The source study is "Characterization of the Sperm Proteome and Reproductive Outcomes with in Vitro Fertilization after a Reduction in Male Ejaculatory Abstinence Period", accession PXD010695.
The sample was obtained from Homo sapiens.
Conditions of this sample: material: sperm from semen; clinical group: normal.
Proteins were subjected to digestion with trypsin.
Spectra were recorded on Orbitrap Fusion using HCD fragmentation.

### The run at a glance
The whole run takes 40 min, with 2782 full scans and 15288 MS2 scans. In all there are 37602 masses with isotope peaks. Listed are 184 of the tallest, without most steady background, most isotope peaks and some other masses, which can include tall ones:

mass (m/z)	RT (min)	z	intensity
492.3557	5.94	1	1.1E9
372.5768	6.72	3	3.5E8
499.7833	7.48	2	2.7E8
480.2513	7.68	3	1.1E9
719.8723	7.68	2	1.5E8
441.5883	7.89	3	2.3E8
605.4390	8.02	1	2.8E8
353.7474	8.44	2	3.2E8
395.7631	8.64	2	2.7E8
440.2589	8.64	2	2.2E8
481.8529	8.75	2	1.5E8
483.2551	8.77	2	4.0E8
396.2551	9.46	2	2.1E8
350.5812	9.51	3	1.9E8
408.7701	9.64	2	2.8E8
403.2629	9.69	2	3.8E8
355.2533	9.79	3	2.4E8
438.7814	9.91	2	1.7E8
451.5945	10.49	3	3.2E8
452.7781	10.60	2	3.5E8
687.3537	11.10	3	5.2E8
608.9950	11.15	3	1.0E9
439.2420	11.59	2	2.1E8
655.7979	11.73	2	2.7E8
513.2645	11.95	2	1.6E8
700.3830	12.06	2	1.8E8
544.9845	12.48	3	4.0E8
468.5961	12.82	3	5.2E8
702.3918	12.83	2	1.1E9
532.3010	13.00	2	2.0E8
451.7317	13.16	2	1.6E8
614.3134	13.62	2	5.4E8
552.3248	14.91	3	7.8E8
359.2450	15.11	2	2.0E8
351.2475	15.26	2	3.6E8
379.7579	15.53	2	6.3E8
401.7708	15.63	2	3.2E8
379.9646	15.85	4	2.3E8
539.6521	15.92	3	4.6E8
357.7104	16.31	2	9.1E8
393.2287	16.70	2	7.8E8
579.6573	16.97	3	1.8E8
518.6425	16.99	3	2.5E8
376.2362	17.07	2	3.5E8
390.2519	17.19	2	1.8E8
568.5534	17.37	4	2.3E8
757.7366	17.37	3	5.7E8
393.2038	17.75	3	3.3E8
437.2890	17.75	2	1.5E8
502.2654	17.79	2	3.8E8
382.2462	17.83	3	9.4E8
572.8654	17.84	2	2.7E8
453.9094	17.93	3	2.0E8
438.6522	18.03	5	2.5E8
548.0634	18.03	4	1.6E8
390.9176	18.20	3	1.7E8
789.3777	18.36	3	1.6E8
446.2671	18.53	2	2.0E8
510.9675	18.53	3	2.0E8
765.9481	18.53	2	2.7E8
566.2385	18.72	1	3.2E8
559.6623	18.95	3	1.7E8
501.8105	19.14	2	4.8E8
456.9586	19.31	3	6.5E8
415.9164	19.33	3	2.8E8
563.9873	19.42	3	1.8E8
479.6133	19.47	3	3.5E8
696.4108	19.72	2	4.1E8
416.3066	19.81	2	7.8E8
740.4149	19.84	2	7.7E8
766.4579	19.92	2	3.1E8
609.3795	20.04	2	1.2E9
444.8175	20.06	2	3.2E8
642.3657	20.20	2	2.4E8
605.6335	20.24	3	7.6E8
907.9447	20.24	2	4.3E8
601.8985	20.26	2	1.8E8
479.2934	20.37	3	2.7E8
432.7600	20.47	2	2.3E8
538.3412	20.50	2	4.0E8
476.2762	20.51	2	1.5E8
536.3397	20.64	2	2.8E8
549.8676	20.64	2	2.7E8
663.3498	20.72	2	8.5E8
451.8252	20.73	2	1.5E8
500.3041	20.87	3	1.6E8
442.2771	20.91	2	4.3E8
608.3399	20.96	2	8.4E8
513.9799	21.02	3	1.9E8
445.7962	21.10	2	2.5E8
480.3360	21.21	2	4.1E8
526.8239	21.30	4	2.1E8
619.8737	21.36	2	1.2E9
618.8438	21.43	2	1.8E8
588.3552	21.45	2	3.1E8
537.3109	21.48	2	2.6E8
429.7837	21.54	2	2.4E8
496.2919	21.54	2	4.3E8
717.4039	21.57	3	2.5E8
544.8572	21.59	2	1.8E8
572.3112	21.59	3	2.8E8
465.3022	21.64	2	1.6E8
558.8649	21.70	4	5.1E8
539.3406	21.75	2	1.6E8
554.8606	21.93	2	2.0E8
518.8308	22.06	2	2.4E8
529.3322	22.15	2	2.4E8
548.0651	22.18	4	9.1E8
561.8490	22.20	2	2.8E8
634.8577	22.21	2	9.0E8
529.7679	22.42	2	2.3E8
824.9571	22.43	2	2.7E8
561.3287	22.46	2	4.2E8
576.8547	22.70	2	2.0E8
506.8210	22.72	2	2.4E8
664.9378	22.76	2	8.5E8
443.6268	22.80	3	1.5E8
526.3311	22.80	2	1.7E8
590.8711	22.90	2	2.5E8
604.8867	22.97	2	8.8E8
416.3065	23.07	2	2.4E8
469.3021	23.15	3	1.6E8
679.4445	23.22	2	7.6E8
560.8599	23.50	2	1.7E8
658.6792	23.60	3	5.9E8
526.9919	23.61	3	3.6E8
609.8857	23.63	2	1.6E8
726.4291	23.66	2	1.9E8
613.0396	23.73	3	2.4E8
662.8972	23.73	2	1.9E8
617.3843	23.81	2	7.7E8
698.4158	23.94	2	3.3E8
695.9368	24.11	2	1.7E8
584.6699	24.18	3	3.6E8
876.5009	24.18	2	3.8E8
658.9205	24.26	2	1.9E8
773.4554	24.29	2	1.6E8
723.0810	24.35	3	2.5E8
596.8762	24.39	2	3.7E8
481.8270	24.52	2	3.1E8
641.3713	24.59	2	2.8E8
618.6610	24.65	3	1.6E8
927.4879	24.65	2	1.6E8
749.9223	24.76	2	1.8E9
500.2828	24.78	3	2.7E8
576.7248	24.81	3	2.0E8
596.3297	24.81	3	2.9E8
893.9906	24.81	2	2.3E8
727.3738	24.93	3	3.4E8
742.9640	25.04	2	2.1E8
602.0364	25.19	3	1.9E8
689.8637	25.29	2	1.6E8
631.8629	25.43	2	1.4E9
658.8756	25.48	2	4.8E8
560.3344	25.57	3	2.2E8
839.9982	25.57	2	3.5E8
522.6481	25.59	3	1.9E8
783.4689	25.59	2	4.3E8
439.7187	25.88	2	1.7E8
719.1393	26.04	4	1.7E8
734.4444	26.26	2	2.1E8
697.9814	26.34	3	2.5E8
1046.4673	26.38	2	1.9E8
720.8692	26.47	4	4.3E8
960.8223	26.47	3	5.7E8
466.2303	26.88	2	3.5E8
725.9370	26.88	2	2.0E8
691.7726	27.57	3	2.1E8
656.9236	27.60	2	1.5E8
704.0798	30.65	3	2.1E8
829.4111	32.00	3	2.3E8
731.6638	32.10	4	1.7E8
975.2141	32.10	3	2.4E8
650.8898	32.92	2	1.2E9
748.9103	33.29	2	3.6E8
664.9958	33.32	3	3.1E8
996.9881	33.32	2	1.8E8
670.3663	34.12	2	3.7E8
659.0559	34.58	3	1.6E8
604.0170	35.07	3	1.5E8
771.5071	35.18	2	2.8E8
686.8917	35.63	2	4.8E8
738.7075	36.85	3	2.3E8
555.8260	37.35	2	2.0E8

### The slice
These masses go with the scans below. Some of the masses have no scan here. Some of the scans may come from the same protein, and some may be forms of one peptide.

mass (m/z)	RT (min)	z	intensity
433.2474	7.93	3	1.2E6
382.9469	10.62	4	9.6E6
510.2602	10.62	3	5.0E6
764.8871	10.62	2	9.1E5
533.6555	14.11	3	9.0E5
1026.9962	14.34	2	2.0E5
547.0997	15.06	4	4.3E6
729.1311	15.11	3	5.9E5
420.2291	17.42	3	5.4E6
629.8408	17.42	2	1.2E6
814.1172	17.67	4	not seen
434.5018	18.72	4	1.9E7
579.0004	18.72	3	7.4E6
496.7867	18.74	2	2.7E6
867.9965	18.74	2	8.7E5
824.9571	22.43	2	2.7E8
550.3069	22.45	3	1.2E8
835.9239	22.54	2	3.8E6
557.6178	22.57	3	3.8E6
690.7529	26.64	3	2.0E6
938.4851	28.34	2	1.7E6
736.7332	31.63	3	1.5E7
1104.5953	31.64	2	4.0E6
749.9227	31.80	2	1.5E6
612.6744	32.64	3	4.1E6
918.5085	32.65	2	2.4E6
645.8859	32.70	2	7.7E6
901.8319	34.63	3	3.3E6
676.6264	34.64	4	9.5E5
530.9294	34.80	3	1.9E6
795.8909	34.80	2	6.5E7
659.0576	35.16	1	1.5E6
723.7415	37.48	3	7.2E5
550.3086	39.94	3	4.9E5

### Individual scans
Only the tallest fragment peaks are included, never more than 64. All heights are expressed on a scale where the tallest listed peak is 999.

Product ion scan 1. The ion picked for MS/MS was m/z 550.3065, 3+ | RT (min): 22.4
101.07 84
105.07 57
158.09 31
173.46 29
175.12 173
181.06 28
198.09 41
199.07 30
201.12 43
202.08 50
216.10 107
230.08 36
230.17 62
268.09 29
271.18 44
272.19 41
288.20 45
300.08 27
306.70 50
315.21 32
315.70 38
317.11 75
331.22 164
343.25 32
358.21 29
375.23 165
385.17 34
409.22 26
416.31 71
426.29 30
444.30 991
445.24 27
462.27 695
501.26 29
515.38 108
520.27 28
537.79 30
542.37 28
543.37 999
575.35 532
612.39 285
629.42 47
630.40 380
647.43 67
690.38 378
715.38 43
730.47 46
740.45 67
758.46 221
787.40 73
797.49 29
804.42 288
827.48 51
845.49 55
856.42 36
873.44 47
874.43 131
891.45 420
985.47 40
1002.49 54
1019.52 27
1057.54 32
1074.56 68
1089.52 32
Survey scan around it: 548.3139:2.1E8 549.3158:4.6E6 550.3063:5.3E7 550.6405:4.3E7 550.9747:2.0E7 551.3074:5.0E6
Peak identities: 175.12 (y_1), 288.20 (y_2), 375.23 (y_3), 462.27 (y_4), 575.35 (y_5), 690.38 (y_6), 804.42 (y_7), 891.45 (y_8), 1019.52 (y_9), 331.22 (b_1), 444.30 (b_2), 543.37 (b_3), 630.40 (b_4), 758.46 (b_5), 845.49 (b_6), 1074.56 (b_8), 158.09 (y_1-NH3), 271.18 (y_2-NH3), 358.21 (y_3-NH3), 445.24 (y_4-NH3), 787.40 (y_7-NH3), 873.44 (y_8-H2O), 874.43 (y_8-NH3), 1002.49 (y_9-NH3), 501.26 (y_9-H2O(2+)), 1089.52 (y_10-NH3), 426.29 (b_2-H2O), 612.39 (b_4-H2O), 740.45 (b_5-H2O), 827.48 (b_6-H2O), 1057.54 (b_8-NH3), 416.31 (a_2), 515.38 (a_3), 730.47 (a_5), 198.09 (int(SQ-H2O)), 201.12 (int(LS)), 202.08 (int(SN)), 216.10 (int(SQ)), 230.08 (int(ND)), 317.11 (int(SND)), 101.07 (imm. Q), 230.17 (intact tag)
Suggested sequence: [TMT6plex]-TLVSQSNDLSSLR - 0.99

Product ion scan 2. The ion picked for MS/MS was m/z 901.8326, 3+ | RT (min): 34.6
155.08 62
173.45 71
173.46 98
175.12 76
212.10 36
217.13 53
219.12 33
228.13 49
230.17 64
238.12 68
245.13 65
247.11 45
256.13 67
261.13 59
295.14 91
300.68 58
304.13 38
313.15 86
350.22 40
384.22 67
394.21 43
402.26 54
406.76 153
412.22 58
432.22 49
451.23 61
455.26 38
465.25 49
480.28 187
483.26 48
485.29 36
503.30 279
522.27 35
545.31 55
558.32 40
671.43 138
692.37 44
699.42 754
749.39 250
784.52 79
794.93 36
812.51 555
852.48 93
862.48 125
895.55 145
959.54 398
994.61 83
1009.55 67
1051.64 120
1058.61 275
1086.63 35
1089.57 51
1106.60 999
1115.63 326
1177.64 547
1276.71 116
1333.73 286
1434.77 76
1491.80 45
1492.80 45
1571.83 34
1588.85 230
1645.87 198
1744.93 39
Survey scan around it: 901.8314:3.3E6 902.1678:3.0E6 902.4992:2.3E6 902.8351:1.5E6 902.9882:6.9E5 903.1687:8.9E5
Peak identities: 175.12 (y_1), 432.22 (y_3), 545.31 (y_4), 692.37 (y_5), 749.39 (y_6), 862.48 (y_7), 1009.55 (y_8), 1106.60 (y_9), 1177.64 (y_10), 1276.71 (y_11), 1333.73 (y_12), 1434.77 (y_13), 1491.80 (y_14), 1588.85 (y_15), 794.93 (y_15(2+)), 1645.87 (y_16), 1744.93 (y_17), 402.26 (b_2), 503.30 (b_3), 699.42 (b_5), 812.51 (b_6), 959.54 (b_7), 1058.61 (b_8), 1115.63 (b_9), 1089.57 (y_9-NH3), 1571.83 (y_15-NH3), 485.29 (b_3-H2O), 895.55 (b_7-CH4SO), 994.61 (b_8-CH4SO), 1051.64 (b_9-CH4SO), 671.43 (a_5), 784.52 (a_6), 155.08 (int(GP)), 212.10 (int(GPG)), 217.13 (int(PF-CO)), 219.12 (int(M[Oxidation]V-CO)), 228.13 (int(GVA)), 238.12 (int(PGT-H2O)), 245.13 (int(PF)), 247.11 (int(M[Oxidation]V)), 256.13 (int(PGT)), 261.13 (int(IM[Oxidation])), 304.13 (int(M[Oxidation]VG)), 313.15 (int(GPGT)), 412.22 (int(PGTGV)), 483.26 (int(PGTGVA)), 230.17 (intact tag), 1492.80 (y_14 M+1)
Suggested sequence: [TMT6plex]-ATTPVIM[Oxidation]VGPGTGVAPFIGFIQER - 0.99

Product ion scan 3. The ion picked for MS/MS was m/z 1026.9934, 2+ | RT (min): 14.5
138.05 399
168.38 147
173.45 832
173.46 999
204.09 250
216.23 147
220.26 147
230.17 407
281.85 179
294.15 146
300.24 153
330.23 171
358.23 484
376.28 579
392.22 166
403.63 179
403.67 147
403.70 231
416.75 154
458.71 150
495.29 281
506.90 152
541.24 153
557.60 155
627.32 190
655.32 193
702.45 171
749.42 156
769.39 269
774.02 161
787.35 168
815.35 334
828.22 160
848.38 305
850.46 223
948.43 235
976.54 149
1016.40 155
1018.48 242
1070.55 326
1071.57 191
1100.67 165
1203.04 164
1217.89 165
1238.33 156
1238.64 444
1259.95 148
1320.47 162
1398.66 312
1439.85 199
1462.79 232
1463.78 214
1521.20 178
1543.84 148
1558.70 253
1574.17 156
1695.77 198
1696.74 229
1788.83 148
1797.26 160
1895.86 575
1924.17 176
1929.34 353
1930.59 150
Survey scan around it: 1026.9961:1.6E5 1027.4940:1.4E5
Peak identities: 376.28 (y_1), 749.42 (y_4), 850.46 (y_5), 1070.55 (y_7), 1238.64 (y_9), 1398.66 (y_10), 1558.70 (y_11), 1695.77 (y_12), 848.38 (y_12(2+)), 358.23 (b_1), 495.29 (b_2), 655.32 (b_3), 815.35 (b_4), 330.23 (a_1), 627.32 (a_3), 787.35 (a_4), 1018.48 (parent-NH3(2+)), 230.17 (intact tag)
Suggested sequence: [TMT6plex]-QHC[Carbamidomethyl]C[Carbamidomethyl]PAGYTC[Carbamidomethyl]NVK[TMT6plex] - 0.99

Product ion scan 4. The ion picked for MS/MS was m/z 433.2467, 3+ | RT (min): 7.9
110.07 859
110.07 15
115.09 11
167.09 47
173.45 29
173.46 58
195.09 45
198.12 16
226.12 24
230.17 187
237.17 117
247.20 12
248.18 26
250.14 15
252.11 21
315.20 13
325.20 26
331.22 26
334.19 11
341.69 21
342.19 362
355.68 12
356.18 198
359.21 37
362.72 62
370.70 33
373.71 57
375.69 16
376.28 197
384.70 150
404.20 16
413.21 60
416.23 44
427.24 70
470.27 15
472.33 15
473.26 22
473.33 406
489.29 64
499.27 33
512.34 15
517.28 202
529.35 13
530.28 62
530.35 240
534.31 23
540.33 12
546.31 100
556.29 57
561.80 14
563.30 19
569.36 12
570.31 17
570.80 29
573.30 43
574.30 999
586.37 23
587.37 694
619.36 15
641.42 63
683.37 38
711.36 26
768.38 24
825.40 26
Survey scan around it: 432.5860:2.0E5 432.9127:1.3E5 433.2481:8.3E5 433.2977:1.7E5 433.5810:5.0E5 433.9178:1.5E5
Peak identities: 376.28 (y_1), 473.33 (y_2), 237.17 (y_2(2+)), 530.35 (y_3), 587.37 (y_4), 362.72 (y_5(2+)), 470.27 (y_8(2+)), 359.21 (b_1), 416.23 (b_2), 517.28 (b_3), 574.30 (b_4), 711.36 (b_5), 356.18 (b_5(2+)), 768.38 (b_6), 384.70 (b_6(2+)), 825.40 (b_7), 413.21 (b_7(2+)), 512.34 (y_3-H2O), 569.36 (y_4-H2O), 499.27 (b_3-H2O), 556.29 (b_4-H2O), 375.69 (b_6-H2O(2+)), 404.20 (b_7-H2O(2+)), 331.22 (a_1), 489.29 (a_3), 546.31 (a_4), 683.37 (a_5), 427.24 (parent-H2O(3+)), 167.09 (int(GH-CO)), 195.09 (int(GH)), 252.11 (int(GHG)), 110.07 (imm. H), 230.17 (intact tag)
Suggested sequence: [TMT6plex]-EGTGHGGPK[TMT6plex] - 0.99

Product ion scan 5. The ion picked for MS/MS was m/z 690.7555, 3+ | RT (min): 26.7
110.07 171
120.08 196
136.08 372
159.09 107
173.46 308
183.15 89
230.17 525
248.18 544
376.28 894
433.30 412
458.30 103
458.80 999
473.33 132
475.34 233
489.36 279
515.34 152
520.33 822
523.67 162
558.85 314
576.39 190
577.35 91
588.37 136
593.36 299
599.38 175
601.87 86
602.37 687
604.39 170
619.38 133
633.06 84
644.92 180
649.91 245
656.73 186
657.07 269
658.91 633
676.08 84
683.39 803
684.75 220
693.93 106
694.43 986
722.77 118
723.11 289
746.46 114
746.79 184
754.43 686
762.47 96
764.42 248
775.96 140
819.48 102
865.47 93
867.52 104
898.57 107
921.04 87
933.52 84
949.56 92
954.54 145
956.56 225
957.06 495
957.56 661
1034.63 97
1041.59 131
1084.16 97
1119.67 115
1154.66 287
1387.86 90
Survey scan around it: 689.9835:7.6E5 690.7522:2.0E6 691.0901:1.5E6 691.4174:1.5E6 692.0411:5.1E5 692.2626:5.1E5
Peak identities: 376.28 (y_1), 433.30 (y_2), 520.33 (y_3), 683.39 (y_4), 754.43 (y_5), 954.54 (y_7), 1041.59 (y_8), 1154.66 (y_9), 458.80 (b_4(2+)), 515.34 (b_5(2+)), 558.85 (b_6(2+)), 602.37 (b_7(2+)), 658.91 (b_8(2+)), 1387.86 (b_9), 694.43 (b_9(2+)), 775.96 (b_10(2+)), 819.48 (b_11(2+)), 898.57 (b_4-H2O), 593.36 (b_7-H2O(2+)), 649.91 (b_8-H2O(2+)), 684.75 (parent-H2O(3+)), 136.08 (imm. Y), 230.17 (intact tag)
Suggested sequence: [TMT6plex]-TK[TMT6plex]LDLSSLAYSGK[TMT6plex] - 0.99

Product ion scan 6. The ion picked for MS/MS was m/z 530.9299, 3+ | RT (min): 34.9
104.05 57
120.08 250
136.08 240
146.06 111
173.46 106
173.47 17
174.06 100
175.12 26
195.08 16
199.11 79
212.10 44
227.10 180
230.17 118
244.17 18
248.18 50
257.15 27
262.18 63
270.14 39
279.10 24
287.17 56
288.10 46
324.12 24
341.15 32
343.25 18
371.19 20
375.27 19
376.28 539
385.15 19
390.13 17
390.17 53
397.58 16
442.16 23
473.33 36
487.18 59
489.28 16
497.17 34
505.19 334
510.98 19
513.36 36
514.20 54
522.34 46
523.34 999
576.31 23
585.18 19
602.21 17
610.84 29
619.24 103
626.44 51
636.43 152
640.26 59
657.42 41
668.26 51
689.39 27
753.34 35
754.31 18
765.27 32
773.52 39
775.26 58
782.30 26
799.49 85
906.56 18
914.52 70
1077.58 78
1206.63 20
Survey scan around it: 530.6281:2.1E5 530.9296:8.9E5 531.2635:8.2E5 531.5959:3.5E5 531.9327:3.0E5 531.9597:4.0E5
Peak identities: 376.28 (y_1), 523.34 (y_2), 262.18 (y_2(2+)), 636.43 (y_3), 799.49 (y_4), 914.52 (y_5), 1077.58 (y_6), 1206.63 (y_7), 174.06 (b_1), 288.10 (b_2), 385.15 (b_3), 514.20 (b_4), 497.17 (b_4-NH3), 775.26 (b_6-NH3), 146.06 (a_1), 199.11 (int(PE-CO)), 212.10 (int(NP)), 227.10 (int(PE)), 279.10 (int(YD)), 341.15 (int(NPE)), 390.17 (int(PEY)), 442.16 (int(YDY)), 505.19 (int(PEYD)), 668.26 (int(PEYDY)), 104.05 (imm. M), 120.08 (imm. F), 136.08 (imm. Y), 230.17 (intact tag)
Suggested sequence: [Acetyl]-MNPEYDYLFK[TMT6plex] - 0.99

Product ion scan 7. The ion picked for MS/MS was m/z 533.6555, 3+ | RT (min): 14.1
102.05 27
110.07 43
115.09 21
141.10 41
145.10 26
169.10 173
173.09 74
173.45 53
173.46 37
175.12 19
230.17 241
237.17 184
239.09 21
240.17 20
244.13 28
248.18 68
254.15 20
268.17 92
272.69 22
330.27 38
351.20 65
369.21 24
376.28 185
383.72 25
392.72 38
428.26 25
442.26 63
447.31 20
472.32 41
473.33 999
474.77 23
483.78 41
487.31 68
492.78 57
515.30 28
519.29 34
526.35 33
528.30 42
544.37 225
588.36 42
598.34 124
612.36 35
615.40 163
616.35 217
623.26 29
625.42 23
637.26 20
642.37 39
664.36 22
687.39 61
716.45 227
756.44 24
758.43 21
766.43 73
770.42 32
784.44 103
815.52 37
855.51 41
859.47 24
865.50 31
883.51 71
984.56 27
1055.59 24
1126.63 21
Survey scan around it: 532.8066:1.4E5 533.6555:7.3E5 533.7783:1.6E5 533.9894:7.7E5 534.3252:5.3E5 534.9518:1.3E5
Peak identities: 376.28 (y_1), 473.33 (y_2), 237.17 (y_2(2+)), 544.37 (y_3), 272.69 (y_3(2+)), 615.40 (y_4), 716.45 (y_5), 815.52 (y_6), 616.35 (b_3), 784.44 (b_5), 392.72 (b_5(2+)), 883.51 (b_6), 442.26 (b_6(2+)), 984.56 (b_7), 492.78 (b_7(2+)), 1055.59 (b_8), 528.30 (b_8(2+)), 1126.63 (b_9), 526.35 (y_3-H2O), 598.34 (b_3-H2O), 766.43 (b_5-H2O), 383.72 (b_5-H2O(2+)), 865.50 (b_6-H2O), 483.78 (b_7-H2O(2+)), 519.29 (b_8-H2O(2+)), 102.05 (a_1), 588.36 (a_3), 756.44 (a_5), 855.51 (a_6), 141.10 (int(PA-CO)), 145.10 (int(TA-CO)), 169.10 (int(PA)), 173.09 (int(TA)), 244.13 (int(TAA)), 268.17 (int(PAV)), 369.21 (int(PAVT)), 487.31 (int(EK[TMT6plex])), 625.42 (int(K[TMT6plex]PAV)), 230.17 (intact tag)
Suggested sequence: EEK[TMT6plex]PAVTAAPK[TMT6plex] - 0.98

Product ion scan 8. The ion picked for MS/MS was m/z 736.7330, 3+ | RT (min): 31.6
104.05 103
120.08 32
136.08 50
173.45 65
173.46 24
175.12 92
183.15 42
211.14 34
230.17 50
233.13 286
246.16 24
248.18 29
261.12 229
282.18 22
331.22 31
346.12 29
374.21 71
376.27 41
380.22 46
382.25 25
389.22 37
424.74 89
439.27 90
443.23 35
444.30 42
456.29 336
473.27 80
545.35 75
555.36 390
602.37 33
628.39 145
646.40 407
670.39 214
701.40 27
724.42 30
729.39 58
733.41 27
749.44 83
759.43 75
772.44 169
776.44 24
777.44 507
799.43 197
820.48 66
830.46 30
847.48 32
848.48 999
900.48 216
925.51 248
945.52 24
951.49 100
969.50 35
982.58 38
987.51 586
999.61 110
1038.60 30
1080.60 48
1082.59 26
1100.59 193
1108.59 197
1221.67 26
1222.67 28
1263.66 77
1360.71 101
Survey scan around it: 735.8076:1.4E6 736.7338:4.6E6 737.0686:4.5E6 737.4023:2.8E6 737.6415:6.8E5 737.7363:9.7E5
Peak identities: 175.12 (y_1), 246.16 (y_2), 456.29 (y_4), 555.36 (y_5), 670.39 (y_6), 799.43 (y_7), 900.48 (y_8), 987.51 (y_9), 1100.59 (y_10), 1263.66 (y_11), 1360.71 (y_12), 331.22 (b_1), 444.30 (b_2), 545.35 (b_3), 646.40 (b_4), 777.44 (b_5), 848.48 (b_6), 945.52 (b_7), 1108.59 (b_8), 1221.67 (b_9), 439.27 (y_4-NH3), 969.50 (y_9-H2O), 1082.59 (y_10-H2O), 628.39 (b_4-H2O), 759.43 (b_5-H2O), 830.46 (b_6-H2O), 749.44 (a_5), 820.48 (a_6), 1080.60 (a_8), 183.15 (int(PL-CO)), 211.14 (int(PL)), 233.13 (int(PY-CO)), 261.12 (int(PY)), 282.18 (int(PLA)), 346.12 (int(TED)), 374.21 (int(PYL)), 104.05 (imm. M), 136.08 (imm. Y), 230.17 (intact tag), 1222.67 (b_9 M+1)
Suggested sequence: [TMT6plex]-TLTTMAPYLSTEDVPLAR - 0.99

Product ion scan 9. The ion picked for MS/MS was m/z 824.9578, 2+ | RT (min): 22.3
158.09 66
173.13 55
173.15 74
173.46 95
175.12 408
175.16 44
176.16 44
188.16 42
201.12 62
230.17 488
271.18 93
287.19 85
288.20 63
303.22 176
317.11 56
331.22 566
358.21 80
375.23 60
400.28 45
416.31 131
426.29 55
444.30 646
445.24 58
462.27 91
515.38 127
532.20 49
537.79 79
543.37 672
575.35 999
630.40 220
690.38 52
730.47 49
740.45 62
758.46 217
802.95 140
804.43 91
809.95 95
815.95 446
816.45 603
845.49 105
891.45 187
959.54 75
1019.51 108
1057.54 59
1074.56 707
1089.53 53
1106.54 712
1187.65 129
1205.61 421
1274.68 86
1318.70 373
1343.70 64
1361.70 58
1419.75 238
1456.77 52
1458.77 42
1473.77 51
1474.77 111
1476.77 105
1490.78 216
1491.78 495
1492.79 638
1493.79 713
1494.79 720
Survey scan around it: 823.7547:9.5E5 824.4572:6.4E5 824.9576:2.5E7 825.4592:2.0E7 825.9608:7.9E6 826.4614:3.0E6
Same neutral mass as scan 1, in a different charge state and at about the same time. Recurring here: scan 1's y_1, y_2, y_3, y_4, y_5, y_6, y_8 and y_9.
Peak identities: 175.12 (y_1), 288.20 (y_2), 375.23 (y_3), 462.27 (y_4), 575.35 (y_5), 690.38 (y_6), 891.45 (y_8), 1019.51 (y_9), 1106.54 (y_10), 1205.61 (y_11), 1318.70 (y_12), 331.22 (b_1), 444.30 (b_2), 543.37 (b_3), 630.40 (b_4), 758.46 (b_5), 845.49 (b_6), 959.54 (b_7), 1074.56 (b_8), 1187.65 (b_9), 1274.68 (b_10), 1361.70 (b_11), 158.09 (y_1-NH3), 271.18 (y_2-NH3), 358.21 (y_3-NH3), 445.24 (y_4-NH3), 426.29 (b_2-H2O), 740.45 (b_5-H2O), 1057.54 (b_8-NH3), 1343.70 (b_11-H2O), 303.22 (a_1), 416.31 (a_2), 515.38 (a_3), 730.47 (a_5), 815.95 (parent-H2O(2+)), 816.45 (parent-NH3(2+)), 173.13 (int(LS-CO)), 201.12 (int(LS)), 317.11 (int(SND)), 230.17 (intact tag)
Suggested sequence: [TMT6plex]-TLVSQSNDLSSLR - 0.99

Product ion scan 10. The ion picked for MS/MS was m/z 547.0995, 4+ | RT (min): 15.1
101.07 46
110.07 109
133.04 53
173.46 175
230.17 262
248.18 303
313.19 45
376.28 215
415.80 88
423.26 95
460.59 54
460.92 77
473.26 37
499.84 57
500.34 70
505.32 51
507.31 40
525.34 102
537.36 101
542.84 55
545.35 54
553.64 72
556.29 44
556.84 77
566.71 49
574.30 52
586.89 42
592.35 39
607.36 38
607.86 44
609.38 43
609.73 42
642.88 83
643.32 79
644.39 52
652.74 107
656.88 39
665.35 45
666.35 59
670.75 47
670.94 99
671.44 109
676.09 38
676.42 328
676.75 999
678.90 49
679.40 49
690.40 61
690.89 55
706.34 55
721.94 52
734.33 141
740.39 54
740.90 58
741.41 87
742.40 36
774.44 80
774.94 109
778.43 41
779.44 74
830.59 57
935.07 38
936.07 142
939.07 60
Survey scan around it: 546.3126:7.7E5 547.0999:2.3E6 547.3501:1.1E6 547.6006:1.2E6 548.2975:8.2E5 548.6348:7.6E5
Peak identities: 376.28 (y_1), 830.59 (y_3), 415.80 (y_3(2+)), 537.36 (y_6(2+)), 586.89 (y_7(2+)), 670.94 (y_9(2+)), 566.71 (y_10(3+)), 609.73 (y_11(3+)), 423.26 (b_3(2+)), 507.31 (b_5(2+)), 556.84 (b_6(2+)), 607.36 (b_7(2+)), 642.88 (b_8(2+)), 542.84 (parent-NH3(4+)), 230.17 (intact tag), 607.86 (b_7(2+) M+1), 671.44 (y_9(2+) M+1)
Suggested sequence: [TMT6plex]-EEK[TMT6plex]PAVTAAPK[TMT6plex]K[TMT6plex] - 0.99

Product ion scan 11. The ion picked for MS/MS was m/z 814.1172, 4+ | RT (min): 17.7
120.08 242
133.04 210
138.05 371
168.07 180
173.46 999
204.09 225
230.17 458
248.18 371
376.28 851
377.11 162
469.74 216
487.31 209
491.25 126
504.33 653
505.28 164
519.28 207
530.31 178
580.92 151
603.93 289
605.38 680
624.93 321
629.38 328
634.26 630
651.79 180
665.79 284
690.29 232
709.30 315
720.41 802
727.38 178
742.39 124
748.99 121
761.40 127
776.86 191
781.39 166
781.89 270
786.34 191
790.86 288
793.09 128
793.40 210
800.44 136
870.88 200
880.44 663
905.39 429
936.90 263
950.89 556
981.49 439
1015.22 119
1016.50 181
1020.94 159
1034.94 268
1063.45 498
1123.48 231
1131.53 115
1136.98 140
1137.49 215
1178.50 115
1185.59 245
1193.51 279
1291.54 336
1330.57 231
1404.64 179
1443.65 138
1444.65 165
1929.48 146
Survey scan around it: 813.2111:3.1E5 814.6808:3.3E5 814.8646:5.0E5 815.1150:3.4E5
Peak identities: 376.28 (y_1), 504.33 (y_2), 605.38 (y_3), 720.41 (y_4), 880.44 (y_5), 981.49 (y_6), 491.25 (y_6(2+)), 1185.59 (y_8), 530.31 (b_3), 629.38 (b_4), 1193.51 (b_8), 1330.57 (b_9), 665.79 (b_9(2+)), 1443.65 (b_10), 790.86 (b_11(2+)), 870.88 (b_12(2+)), 580.92 (b_12(3+)), 950.89 (b_13(2+)), 634.26 (b_13(3+)), 1034.94 (b_15(2+)), 690.29 (b_15(3+)), 1063.45 (b_16(2+)), 709.30 (b_16(3+)), 1136.98 (b_17(2+)), 487.31 (y_2-NH3), 1178.50 (b_18-H2O(2+)), 377.11 (int(TC[Carbamidomethyl]D)), 120.08 (imm. F), 133.04 (imm. C(cam)), 230.17 (intact tag), 1137.49 (b_17(2+) M+1), 1444.65 (b_10 M+1)
Suggested sequence: [TMT6plex]-TQAVC[Carbamidomethyl]C[Carbamidomethyl]EDHIHC[Carbamidomethyl]C[Carbamidomethyl]PAGFTC[Carbamidomethyl]DTQK[TMT6plex] - 0.99

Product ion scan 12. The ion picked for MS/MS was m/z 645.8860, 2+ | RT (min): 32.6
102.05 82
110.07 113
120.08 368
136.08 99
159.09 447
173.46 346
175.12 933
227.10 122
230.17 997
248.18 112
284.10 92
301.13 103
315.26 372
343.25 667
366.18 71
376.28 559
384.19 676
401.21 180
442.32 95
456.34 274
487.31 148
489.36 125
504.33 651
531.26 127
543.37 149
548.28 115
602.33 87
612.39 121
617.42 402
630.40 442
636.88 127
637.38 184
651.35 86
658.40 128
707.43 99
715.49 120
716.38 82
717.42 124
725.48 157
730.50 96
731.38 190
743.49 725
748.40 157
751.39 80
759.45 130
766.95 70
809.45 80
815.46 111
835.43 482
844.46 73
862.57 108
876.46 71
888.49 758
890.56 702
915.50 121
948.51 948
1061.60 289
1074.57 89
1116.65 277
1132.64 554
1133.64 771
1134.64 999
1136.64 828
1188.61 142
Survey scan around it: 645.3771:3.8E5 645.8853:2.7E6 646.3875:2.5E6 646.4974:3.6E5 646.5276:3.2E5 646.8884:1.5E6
Peak identities: 175.12 (y_1), 401.21 (y_3), 548.28 (y_4), 748.40 (y_6), 835.43 (y_7), 948.51 (y_8), 343.25 (b_1), 456.34 (b_2), 543.37 (b_3), 630.40 (b_4), 743.49 (b_5), 890.56 (b_6), 1116.65 (b_8), 384.19 (y_3-NH3), 531.26 (y_4-NH3), 731.38 (y_6-NH3), 612.39 (b_4-H2O), 725.48 (b_5-H2O), 315.26 (a_1), 715.49 (a_5), 636.88 (parent-H2O(2+)), 227.10 (int(PE)), 102.05 (imm. E), 120.08 (imm. F), 230.17 (intact tag), 637.38 (parent-H2O(2+) M+1)
Suggested sequence: [TMT6plex]-ILSSIFPER - 0.99

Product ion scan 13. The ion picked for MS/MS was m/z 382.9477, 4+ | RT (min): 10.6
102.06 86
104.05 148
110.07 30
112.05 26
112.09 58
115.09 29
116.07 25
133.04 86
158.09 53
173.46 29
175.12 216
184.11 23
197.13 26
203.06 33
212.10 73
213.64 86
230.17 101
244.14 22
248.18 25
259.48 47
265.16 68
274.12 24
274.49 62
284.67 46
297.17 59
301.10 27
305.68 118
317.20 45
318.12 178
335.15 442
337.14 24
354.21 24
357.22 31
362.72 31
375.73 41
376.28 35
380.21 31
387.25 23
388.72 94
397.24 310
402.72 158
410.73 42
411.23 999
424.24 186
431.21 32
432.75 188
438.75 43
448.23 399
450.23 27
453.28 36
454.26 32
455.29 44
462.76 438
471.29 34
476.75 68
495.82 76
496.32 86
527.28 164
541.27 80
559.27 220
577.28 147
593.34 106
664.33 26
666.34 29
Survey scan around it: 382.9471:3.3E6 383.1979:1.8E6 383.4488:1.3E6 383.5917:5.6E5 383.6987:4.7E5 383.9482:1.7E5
Peak identities: 175.12 (y_1), 335.15 (y_2), 448.23 (y_3), 577.28 (y_4), 317.20 (b_1), 454.26 (b_2), 305.68 (b_3(2+)), 354.21 (b_4(2+)), 411.23 (b_5(2+)), 274.49 (b_5(3+)), 476.75 (b_6(2+)), 541.27 (b_7(2+)), 158.09 (y_1-NH3), 318.12 (y_2-NH3), 431.21 (y_3-NH3), 559.27 (y_4-H2O), 593.34 (b_3-NH3), 297.17 (b_3-NH3(2+)), 402.72 (b_5-NH3(2+)), 184.11 (int(PN-CO)), 212.10 (int(PN)), 274.12 (int(LC[Carbamidomethyl])), 102.06 (imm. E), 104.05 (imm. M), 110.07 (imm. H), 112.09 (imm. R-NH3), 133.04 (imm. C(cam)), 230.17 (intact tag)
Suggested sequence: [TMT6plex]-SHRPNMELC[Carbamidomethyl]R - 0.99

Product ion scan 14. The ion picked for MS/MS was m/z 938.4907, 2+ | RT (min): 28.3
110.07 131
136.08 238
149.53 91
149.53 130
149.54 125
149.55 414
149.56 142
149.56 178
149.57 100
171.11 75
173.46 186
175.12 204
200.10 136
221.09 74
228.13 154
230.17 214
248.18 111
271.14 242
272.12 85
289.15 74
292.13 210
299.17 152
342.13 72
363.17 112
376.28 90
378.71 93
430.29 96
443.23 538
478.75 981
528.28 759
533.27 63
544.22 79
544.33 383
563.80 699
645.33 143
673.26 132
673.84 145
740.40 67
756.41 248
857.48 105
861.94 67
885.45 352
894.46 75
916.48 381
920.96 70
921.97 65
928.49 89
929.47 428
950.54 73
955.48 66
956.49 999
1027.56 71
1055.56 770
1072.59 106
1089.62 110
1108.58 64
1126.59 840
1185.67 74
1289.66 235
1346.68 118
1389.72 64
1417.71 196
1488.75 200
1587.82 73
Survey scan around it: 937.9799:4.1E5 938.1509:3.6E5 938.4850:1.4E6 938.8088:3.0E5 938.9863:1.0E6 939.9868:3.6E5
Peak identities: none made
Suggested sequence: no reliable match

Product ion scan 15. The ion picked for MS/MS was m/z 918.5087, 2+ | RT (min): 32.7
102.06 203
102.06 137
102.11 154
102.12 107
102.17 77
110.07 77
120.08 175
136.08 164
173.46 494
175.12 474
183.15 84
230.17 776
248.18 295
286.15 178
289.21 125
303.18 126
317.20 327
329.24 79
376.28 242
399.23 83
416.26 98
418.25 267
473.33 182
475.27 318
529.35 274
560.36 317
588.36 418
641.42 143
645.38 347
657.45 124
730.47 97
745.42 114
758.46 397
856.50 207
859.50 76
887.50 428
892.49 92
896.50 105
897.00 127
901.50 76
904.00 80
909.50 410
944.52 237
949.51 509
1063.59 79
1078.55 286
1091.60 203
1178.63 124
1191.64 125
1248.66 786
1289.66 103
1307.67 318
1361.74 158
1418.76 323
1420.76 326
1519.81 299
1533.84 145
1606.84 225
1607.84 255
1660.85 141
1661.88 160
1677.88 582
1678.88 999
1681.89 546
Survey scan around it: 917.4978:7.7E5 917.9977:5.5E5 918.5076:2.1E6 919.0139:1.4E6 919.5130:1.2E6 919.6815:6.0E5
Peak identities: 175.12 (y_1), 303.18 (y_2), 416.26 (y_3), 529.35 (y_4), 745.42 (y_6), 892.49 (y_7), 949.51 (y_8), 1078.55 (y_9), 1191.64 (y_10), 1248.66 (y_11), 1361.74 (y_12), 1418.76 (y_13), 1519.81 (y_14), 317.20 (b_1), 418.25 (b_2), 475.27 (b_3), 588.36 (b_4), 645.38 (b_5), 758.46 (b_6), 887.50 (b_7), 944.52 (b_8), 1091.60 (b_9), 1178.63 (b_10), 1307.67 (b_11), 1420.76 (b_12), 1533.84 (b_13), 1661.88 (b_14), 286.15 (y_2-NH3), 399.23 (y_3-NH3), 1289.66 (b_11-H2O), 289.21 (a_1), 560.36 (a_4), 730.47 (a_6), 1063.59 (a_9), 909.50 (parent-H2O(2+)), 102.06 (imm. E), 120.08 (imm. F), 230.17 (intact tag)
Suggested sequence: [TMT6plex]-STGIGIEGFSELIQR - 0.99

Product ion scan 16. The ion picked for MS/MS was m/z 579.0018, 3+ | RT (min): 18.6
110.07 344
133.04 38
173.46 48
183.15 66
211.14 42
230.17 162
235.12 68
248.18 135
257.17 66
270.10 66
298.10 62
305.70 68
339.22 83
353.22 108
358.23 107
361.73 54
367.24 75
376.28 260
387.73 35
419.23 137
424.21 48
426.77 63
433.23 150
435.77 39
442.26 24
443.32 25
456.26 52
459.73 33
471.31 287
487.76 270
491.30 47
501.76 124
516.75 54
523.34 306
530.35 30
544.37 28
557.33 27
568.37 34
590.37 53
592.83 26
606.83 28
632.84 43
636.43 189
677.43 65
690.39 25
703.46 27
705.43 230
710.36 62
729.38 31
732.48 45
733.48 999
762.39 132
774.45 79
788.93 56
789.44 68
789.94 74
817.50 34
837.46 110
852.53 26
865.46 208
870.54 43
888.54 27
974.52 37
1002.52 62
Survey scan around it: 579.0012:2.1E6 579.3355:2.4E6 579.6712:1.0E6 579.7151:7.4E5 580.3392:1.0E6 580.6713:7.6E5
Peak identities: 376.28 (y_1), 523.34 (y_2), 636.43 (y_3), 733.48 (y_4), 367.24 (y_4(2+)), 870.54 (y_5), 435.77 (y_5(2+)), 632.84 (y_8(2+)), 358.23 (b_1), 471.31 (b_2), 568.37 (b_3), 705.43 (b_4), 353.22 (b_4(2+)), 865.46 (b_5), 433.23 (b_5(2+)), 1002.52 (b_6), 501.76 (b_6(2+)), 606.83 (b_8(2+)), 443.32 (a_2), 677.43 (a_4), 837.46 (a_5), 974.52 (a_6), 183.15 (int(LP-CO)), 211.14 (int(LP)), 235.12 (int(PH)), 270.10 (int(HC[Carbamidomethyl]-CO)), 298.10 (int(HC[Carbamidomethyl])), 110.07 (imm. H), 133.04 (imm. C(cam)), 230.17 (intact tag)
Suggested sequence: [TMT6plex]-QLPHC[Carbamidomethyl]HPLFK[TMT6plex] - 0.99

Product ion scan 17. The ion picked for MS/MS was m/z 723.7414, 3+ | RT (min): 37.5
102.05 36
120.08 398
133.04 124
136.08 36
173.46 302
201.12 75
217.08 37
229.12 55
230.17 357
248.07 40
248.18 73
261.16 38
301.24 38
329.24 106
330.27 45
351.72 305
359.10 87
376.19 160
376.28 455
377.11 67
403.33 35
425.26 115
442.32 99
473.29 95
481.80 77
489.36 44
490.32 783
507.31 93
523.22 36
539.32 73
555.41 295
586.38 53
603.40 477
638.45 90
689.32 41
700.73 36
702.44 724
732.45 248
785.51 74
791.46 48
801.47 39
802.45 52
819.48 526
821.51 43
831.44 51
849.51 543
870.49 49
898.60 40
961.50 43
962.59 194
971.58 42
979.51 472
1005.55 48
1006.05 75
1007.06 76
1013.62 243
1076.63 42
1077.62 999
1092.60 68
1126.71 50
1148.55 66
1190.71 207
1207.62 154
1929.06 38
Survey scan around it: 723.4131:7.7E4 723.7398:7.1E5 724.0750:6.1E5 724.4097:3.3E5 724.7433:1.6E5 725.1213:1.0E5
Peak identities: 376.28 (y_1), 490.32 (y_2), 603.40 (y_3), 732.45 (y_4), 819.48 (y_5), 979.51 (y_6), 1092.60 (y_7), 1207.62 (y_8), 329.24 (b_1), 442.32 (b_2), 555.41 (b_3), 702.44 (b_4), 849.51 (b_5), 962.59 (b_6), 1077.62 (b_7), 1190.71 (b_8), 473.29 (y_2-NH3), 586.38 (y_3-NH3), 801.47 (y_5-H2O), 802.45 (y_5-NH3), 961.50 (y_6-H2O), 638.45 (b_4-CH4SO), 785.51 (b_5-CH4SO), 898.60 (b_6-CH4SO), 1013.62 (b_7-CH4SO), 1126.71 (b_8-CH4SO), 301.24 (a_1), 201.12 (int(LD-CO)), 217.08 (int(SE)), 229.12 (int(LD)), 248.07 (int(C[Carbamidomethyl]S)), 261.16 (int(FL)), 359.10 (int(C[Carbamidomethyl]SE-H2O)), 376.19 (int(FLD)), 377.11 (int(C[Carbamidomethyl]SE)), 523.22 (int(M[Oxidation]FLD)), 102.05 (imm. E), 120.08 (imm. F), 133.04 (imm. C(cam)), 230.17 (intact tag)
Suggested sequence: [TMT6plex]-VLLM[Oxidation]FLDIC[Carbamidomethyl]SELNK[TMT6plex] - 0.99

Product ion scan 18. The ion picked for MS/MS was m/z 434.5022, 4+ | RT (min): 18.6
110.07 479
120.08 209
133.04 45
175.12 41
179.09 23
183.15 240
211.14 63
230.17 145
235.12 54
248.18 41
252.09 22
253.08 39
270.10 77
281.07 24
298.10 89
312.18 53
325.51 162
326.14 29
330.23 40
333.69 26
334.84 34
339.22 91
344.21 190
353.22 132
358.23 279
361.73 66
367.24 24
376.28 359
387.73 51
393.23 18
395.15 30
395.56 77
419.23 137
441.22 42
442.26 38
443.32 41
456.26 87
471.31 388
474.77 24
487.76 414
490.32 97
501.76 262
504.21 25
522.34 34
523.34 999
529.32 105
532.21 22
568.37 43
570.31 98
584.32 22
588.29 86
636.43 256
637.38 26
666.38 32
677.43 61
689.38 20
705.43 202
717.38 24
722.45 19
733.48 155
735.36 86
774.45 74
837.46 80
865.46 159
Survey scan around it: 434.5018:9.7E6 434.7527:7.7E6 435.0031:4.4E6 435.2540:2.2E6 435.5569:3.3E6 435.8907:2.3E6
The same neutral mass as scan 16, in a different charge state and at about the same time. Shared peaks include scan 16's b_4(2+), b_5, b_6(2+), y_1, y_2, y_3, y_4 and y_4(2+).
Peak identities: 376.28 (y_1), 523.34 (y_2), 636.43 (y_3), 733.48 (y_4), 367.24 (y_4(2+)), 584.32 (y_7(2+)), 689.38 (y_9(2+)), 358.23 (b_1), 471.31 (b_2), 568.37 (b_3), 705.43 (b_4), 353.22 (b_4(2+)), 865.46 (b_5), 501.76 (b_6(2+)), 334.84 (b_6(3+)), 344.21 (b_4-H2O(2+)), 330.23 (a_1), 443.32 (a_2), 677.43 (a_4), 837.46 (a_5), 183.15 (int(LP-CO)), 211.14 (int(LP)), 235.12 (int(PH)), 270.10 (int(HC[Carbamidomethyl]-CO)), 298.10 (int(HC[Carbamidomethyl])), 395.15 (int(PHC[Carbamidomethyl])), 532.21 (int(PHC[Carbamidomethyl]H)), 110.07 (imm. H), 120.08 (imm. F), 133.04 (imm. C(cam)), 230.17 (intact tag)
Suggested sequence: [TMT6plex]-QLPHC[Carbamidomethyl]HPLFK[TMT6plex] - 0.99
Likely interfering peptide: [TMT6plex]-LADHFGGK[TMT6plex], 3+, precursor 434.92. Ions: 490.32 (y_3), 529.32 (b_3), 637.38 (y_4), 666.38 (b_4), 774.45 (y_5)

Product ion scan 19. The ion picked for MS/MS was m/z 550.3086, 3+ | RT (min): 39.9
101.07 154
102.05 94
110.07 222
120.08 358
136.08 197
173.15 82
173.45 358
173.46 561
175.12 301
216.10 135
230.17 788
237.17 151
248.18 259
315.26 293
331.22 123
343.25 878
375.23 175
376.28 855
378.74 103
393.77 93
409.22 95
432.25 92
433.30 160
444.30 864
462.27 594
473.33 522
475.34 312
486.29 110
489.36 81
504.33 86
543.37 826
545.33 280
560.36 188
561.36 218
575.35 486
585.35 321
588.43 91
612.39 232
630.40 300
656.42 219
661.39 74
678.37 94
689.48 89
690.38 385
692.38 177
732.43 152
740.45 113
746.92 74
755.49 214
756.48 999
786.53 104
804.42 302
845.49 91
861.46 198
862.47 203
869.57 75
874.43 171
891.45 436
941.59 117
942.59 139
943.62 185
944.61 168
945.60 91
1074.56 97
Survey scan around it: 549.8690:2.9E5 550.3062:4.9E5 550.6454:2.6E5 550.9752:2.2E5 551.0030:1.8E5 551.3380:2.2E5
The same neutral mass as scan 9, in a different charge state, but 18 min later. Recurring here: scan 9's b_6, b_8, y_1, y_3, y_4, y_5, y_6 and y_8.
Peak identities: 175.12 (y_1), 375.23 (y_3), 462.27 (y_4), 575.35 (y_5), 690.38 (y_6), 804.42 (y_7), 891.45 (y_8), 331.22 (b_1), 444.30 (b_2), 543.37 (b_3), 630.40 (b_4), 845.49 (b_6), 1074.56 (b_8), 874.43 (y_8-NH3), 612.39 (b_4-H2O), 740.45 (b_5-H2O), 101.07 (imm. Q), 230.17 (intact tag)
Suggested sequence: [TMT6plex]-TLVSQSNDLSSLR - 0.99

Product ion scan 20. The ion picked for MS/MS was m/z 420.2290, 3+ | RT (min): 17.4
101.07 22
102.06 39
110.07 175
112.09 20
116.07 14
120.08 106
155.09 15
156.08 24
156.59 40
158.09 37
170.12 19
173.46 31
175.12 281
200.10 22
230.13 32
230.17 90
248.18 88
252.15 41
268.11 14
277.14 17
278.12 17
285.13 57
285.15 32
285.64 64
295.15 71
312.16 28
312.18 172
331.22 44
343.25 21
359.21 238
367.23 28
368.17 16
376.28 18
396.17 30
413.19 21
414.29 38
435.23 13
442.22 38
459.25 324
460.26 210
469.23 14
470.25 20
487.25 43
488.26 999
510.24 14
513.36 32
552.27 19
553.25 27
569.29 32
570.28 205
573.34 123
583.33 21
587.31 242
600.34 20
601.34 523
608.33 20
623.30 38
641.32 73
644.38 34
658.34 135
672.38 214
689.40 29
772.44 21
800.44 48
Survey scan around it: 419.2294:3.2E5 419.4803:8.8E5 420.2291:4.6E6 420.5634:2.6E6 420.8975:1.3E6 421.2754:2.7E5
Peak identities: 175.12 (y_1), 312.18 (y_2), 156.59 (y_2(2+)), 459.25 (y_3), 230.13 (y_3(2+)), 587.31 (y_4), 658.34 (y_5), 359.21 (b_1), 488.26 (b_2), 601.34 (b_3), 672.38 (b_4), 800.44 (b_5), 158.09 (y_1-NH3), 295.15 (y_2-NH3), 442.22 (y_3-NH3), 569.29 (y_4-H2O), 570.28 (y_4-NH3), 285.64 (y_4-NH3(2+)), 641.32 (y_5-NH3), 470.25 (b_2-H2O), 583.33 (b_3-H2O), 331.22 (a_1), 460.26 (a_2), 573.34 (a_3), 644.38 (a_4), 772.44 (a_5), 200.10 (int(AQ)), 285.13 (int(FH)), 413.19 (int(QFH)), 101.07 (imm. Q), 102.06 (imm. E), 110.07 (imm. H), 112.09 (imm. R-NH3), 120.08 (imm. F), 230.17 (intact tag)
Suggested sequence: [TMT6plex]-EELAQFHR - 0.99

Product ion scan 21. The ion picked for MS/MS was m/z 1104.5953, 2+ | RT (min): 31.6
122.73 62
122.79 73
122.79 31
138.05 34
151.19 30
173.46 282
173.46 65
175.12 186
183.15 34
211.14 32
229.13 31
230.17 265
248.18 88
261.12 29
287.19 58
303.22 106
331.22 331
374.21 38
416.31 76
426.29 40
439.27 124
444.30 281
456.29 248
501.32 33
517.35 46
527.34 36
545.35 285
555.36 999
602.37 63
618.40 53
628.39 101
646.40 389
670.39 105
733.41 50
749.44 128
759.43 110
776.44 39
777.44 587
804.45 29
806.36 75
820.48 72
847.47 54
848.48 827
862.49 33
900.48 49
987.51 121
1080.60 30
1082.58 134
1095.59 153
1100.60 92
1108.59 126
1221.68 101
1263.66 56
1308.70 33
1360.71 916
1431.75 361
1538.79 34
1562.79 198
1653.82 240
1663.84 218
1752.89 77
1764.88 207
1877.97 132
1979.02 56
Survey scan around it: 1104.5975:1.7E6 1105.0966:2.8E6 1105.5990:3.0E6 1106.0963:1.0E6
The same neutral mass as scan 8, at another charge and at about the same time. The peaks in common include that scan's y_4, y_5, y_6, y_8, y_9, y_10, y_11 and y_12.
Peak identities: 175.12 (y_1), 456.29 (y_4), 555.36 (y_5), 670.39 (y_6), 900.48 (y_8), 987.51 (y_9), 1100.60 (y_10), 1263.66 (y_11), 1360.71 (y_12), 1431.75 (y_13), 1562.79 (y_14), 1663.84 (y_15), 1764.88 (y_16), 1877.97 (y_17), 331.22 (b_1), 444.30 (b_2), 545.35 (b_3), 646.40 (b_4), 777.44 (b_5), 848.48 (b_6), 1108.59 (b_8), 1221.68 (b_9), 1308.70 (b_10), 1538.79 (b_12), 1653.82 (b_13), 1752.89 (b_14), 229.13 (y_2-NH3), 439.27 (y_4-NH3), 1082.58 (y_10-H2O), 426.29 (b_2-H2O), 527.34 (b_3-H2O), 628.39 (b_4-H2O), 759.43 (b_5-H2O), 303.22 (a_1), 416.31 (a_2), 517.35 (a_3), 618.40 (a_4), 749.44 (a_5), 820.48 (a_6), 1080.60 (a_8), 1095.59 (parent-H2O(2+)), 183.15 (int(PL-CO)), 211.14 (int(PL)), 261.12 (int(PY)), 374.21 (int(PYL)), 230.17 (intact tag)
Suggested sequence: [TMT6plex]-TLTTMAPYLSTEDVPLAR - 0.99

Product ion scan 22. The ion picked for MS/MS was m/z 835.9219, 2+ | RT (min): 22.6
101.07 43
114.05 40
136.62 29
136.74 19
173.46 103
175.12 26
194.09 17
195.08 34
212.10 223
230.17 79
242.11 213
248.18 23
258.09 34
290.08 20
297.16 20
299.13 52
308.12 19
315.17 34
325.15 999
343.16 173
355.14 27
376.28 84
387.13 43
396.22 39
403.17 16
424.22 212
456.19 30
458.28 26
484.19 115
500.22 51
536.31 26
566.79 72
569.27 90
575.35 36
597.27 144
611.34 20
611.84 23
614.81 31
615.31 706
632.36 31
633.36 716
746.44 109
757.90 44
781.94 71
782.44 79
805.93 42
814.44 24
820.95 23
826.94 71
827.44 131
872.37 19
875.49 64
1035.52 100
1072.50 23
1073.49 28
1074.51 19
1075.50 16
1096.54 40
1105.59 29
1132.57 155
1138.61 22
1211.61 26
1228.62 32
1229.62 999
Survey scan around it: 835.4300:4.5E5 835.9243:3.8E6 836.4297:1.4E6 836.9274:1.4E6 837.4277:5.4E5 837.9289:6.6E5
Peak identities: 376.28 (y_1), 536.31 (y_2), 633.36 (y_3), 746.44 (y_4), 875.49 (y_5), 1035.52 (y_6), 1132.57 (y_7), 566.79 (y_7(2+)), 1229.62 (y_8), 615.31 (y_8(2+)), 114.05 (b_1), 242.11 (b_2), 343.16 (b_3), 1211.61 (y_8-H2O), 325.15 (b_3-H2O), 424.22 (b_4-H2O), 315.17 (a_3), 258.09 (int(PC[Carbamidomethyl])), 290.08 (int(C[Carbamidomethyl]E)), 355.14 (int(PPC[Carbamidomethyl])), 387.13 (int(PC[Carbamidomethyl]E)), 403.17 (int(C[Carbamidomethyl]EL)), 484.19 (int(PPC[Carbamidomethyl]E)), 500.22 (int(PC[Carbamidomethyl]EL)), 597.27 (int(PPC[Carbamidomethyl]EL)), 101.07 (imm. Q), 230.17 (intact tag)
Suggested sequence: [Acetyl]-AQTVPPC[Carbamidomethyl]ELPC[Carbamidomethyl]K[TMT6plex] - 0.99

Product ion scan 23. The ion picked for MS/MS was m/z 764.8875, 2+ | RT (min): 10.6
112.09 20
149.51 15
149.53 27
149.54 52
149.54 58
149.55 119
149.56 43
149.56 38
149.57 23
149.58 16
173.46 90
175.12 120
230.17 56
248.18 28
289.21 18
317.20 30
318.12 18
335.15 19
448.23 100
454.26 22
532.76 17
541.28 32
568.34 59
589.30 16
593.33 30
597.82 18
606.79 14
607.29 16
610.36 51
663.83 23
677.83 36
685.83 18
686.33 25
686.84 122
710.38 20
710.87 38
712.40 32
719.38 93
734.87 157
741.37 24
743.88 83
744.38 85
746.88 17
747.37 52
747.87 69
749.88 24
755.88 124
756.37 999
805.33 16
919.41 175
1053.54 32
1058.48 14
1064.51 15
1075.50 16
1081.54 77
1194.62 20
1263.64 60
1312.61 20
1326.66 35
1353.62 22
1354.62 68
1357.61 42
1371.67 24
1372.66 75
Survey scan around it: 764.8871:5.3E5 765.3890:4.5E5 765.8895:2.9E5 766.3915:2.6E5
Same neutral mass as scan 13, in a different charge state and at about the same time. Recurring here: scan 13's b_1, b_2, b_7(2+), y_1, y_2 and y_3.
Peak identities: 175.12 (y_1), 335.15 (y_2), 448.23 (y_3), 919.41 (y_7), 1075.50 (y_8), 606.79 (y_9(2+)), 317.20 (b_1), 454.26 (b_2), 610.36 (b_3), 1081.54 (b_7), 541.28 (b_7(2+)), 1194.62 (b_8), 597.82 (b_8(2+)), 677.83 (b_9(2+)), 318.12 (y_2-NH3), 805.33 (y_6-NH3), 1058.48 (y_8-NH3), 593.33 (b_3-NH3), 1064.51 (b_7-NH3), 532.76 (b_7-NH3(2+)), 589.30 (b_8-NH3(2+)), 289.21 (a_1), 1053.54 (a_7), 755.88 (parent-H2O(2+)), 756.37 (parent-NH3(2+)), 112.09 (imm. R-NH3), 230.17 (intact tag), 607.29 (y_9(2+) M+1)
Suggested sequence: [TMT6plex]-SHRPNMELC[Carbamidomethyl]R - 0.99

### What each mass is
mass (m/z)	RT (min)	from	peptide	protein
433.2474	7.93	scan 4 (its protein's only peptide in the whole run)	[TMT6plex]-EGTGHGGPK[TMT6plex]	CFAP410 (rests on one peptide)
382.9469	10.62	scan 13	[TMT6plex]-SHRPNMELC[Carbamidomethyl]R	TEKT4
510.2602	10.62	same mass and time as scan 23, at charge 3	[TMT6plex]-SHRPNMELC[Carbamidomethyl]R	TEKT4
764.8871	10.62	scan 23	[TMT6plex]-SHRPNMELC[Carbamidomethyl]R	TEKT4
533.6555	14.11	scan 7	EEK[TMT6plex]PAVTAAPK[TMT6plex]	CRYAB
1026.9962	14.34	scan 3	[TMT6plex]-QHC[Carbamidomethyl]C[Carbamidomethyl]PAGYTC[Carbamidomethyl]NVK[TMT6plex]	GRN
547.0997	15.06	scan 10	[TMT6plex]-EEK[TMT6plex]PAVTAAPK[TMT6plex]K[TMT6plex]	CRYAB
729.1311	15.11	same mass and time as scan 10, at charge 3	[TMT6plex]-EEK[TMT6plex]PAVTAAPK[TMT6plex]K[TMT6plex]	CRYAB
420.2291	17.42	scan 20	[TMT6plex]-EELAQFHR	POR
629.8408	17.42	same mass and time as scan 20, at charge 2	[TMT6plex]-EELAQFHR	POR
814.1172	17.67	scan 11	[TMT6plex]-TQAVC[Carbamidomethyl]C[Carbamidomethyl]EDHIHC[Carbamidomethyl]C[Carbamidomethyl]PAGFTC[Carbamidomethyl]DTQK[TMT6plex]	GRN
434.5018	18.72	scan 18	[TMT6plex]-QLPHC[Carbamidomethyl]HPLFK[TMT6plex]	ALOX15B
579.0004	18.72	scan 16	[TMT6plex]-QLPHC[Carbamidomethyl]HPLFK[TMT6plex]	ALOX15B
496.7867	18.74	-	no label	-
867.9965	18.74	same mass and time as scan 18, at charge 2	[TMT6plex]-QLPHC[Carbamidomethyl]HPLFK[TMT6plex]	ALOX15B
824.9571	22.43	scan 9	[TMT6plex]-TLVSQSNDLSSLR	SPACA9
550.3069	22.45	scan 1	[TMT6plex]-TLVSQSNDLSSLR	SPACA9
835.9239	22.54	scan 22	[Acetyl]-AQTVPPC[Carbamidomethyl]ELPC[Carbamidomethyl]K[TMT6plex]	TEKT4
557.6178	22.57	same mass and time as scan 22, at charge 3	[Acetyl]-AQTVPPC[Carbamidomethyl]ELPC[Carbamidomethyl]K[TMT6plex]	TEKT4
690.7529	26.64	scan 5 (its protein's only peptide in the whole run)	[TMT6plex]-TK[TMT6plex]LDLSSLAYSGK[TMT6plex]	FXN (rests on one peptide)
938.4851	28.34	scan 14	no label	-
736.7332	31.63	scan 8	[TMT6plex]-TLTTMAPYLSTEDVPLAR	IPO4
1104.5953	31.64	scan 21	[TMT6plex]-TLTTMAPYLSTEDVPLAR	IPO4
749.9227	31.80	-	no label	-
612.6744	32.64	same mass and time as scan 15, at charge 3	[TMT6plex]-STGIGIEGFSELIQR	ALOX15B
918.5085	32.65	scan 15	[TMT6plex]-STGIGIEGFSELIQR	ALOX15B
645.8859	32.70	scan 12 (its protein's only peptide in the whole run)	[TMT6plex]-ILSSIFPER	SPATC1 (rests on one peptide)
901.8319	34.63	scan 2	[TMT6plex]-ATTPVIM[Oxidation]VGPGTGVAPFIGFIQER	POR
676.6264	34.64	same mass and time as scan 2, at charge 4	[TMT6plex]-ATTPVIM[Oxidation]VGPGTGVAPFIGFIQER	POR
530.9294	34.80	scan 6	[Acetyl]-MNPEYDYLFK[TMT6plex]	RAB1A (or a close relative)
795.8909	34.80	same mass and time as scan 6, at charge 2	[Acetyl]-MNPEYDYLFK[TMT6plex]	RAB1A (or a close relative)
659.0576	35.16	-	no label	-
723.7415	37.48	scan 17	[TMT6plex]-VLLM[Oxidation]FLDIC[Carbamidomethyl]SELNK[TMT6plex]	SPACA9
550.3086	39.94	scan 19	[TMT6plex]-TLVSQSNDLSSLR	SPACA9

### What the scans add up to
- Scans 1, 9, 17 and 19: 2 peptides of Sperm acrosome-associated protein 9 (SPACA9, Q96E40). These scans cover residues 65-78 and 102-114 of its 222 residues.
- Scans 2 and 20: 2 peptides of NADPH--cytochrome P450 reductase (POR, P16435). These scans cover residues 524-547 and 577-584 of its 677 residues.
- Scans 3 and 11: 2 peptides of Progranulin (GRN, P28799). These scans cover residues 310-332 and 479-491 of its 593 residues.
- Scans 7 and 10: 2 peptides of Alpha-crystallin B chain (CRYAB, P02511). These scans cover residues 164-175 of its 175 residues.
- Scans 13, 22 and 23: 2 peptides of Tektin-4 (TEKT4, Q8WW24). These scans cover residues 2-13 and 349-358 of its 435 residues.
- Scans 15, 16 and 18: 2 peptides of Polyunsaturated fatty acid lipoxygenase ALOX15B (ALOX15B, O15296). These scans cover residues 391-400 and 430-444 of its 676 residues.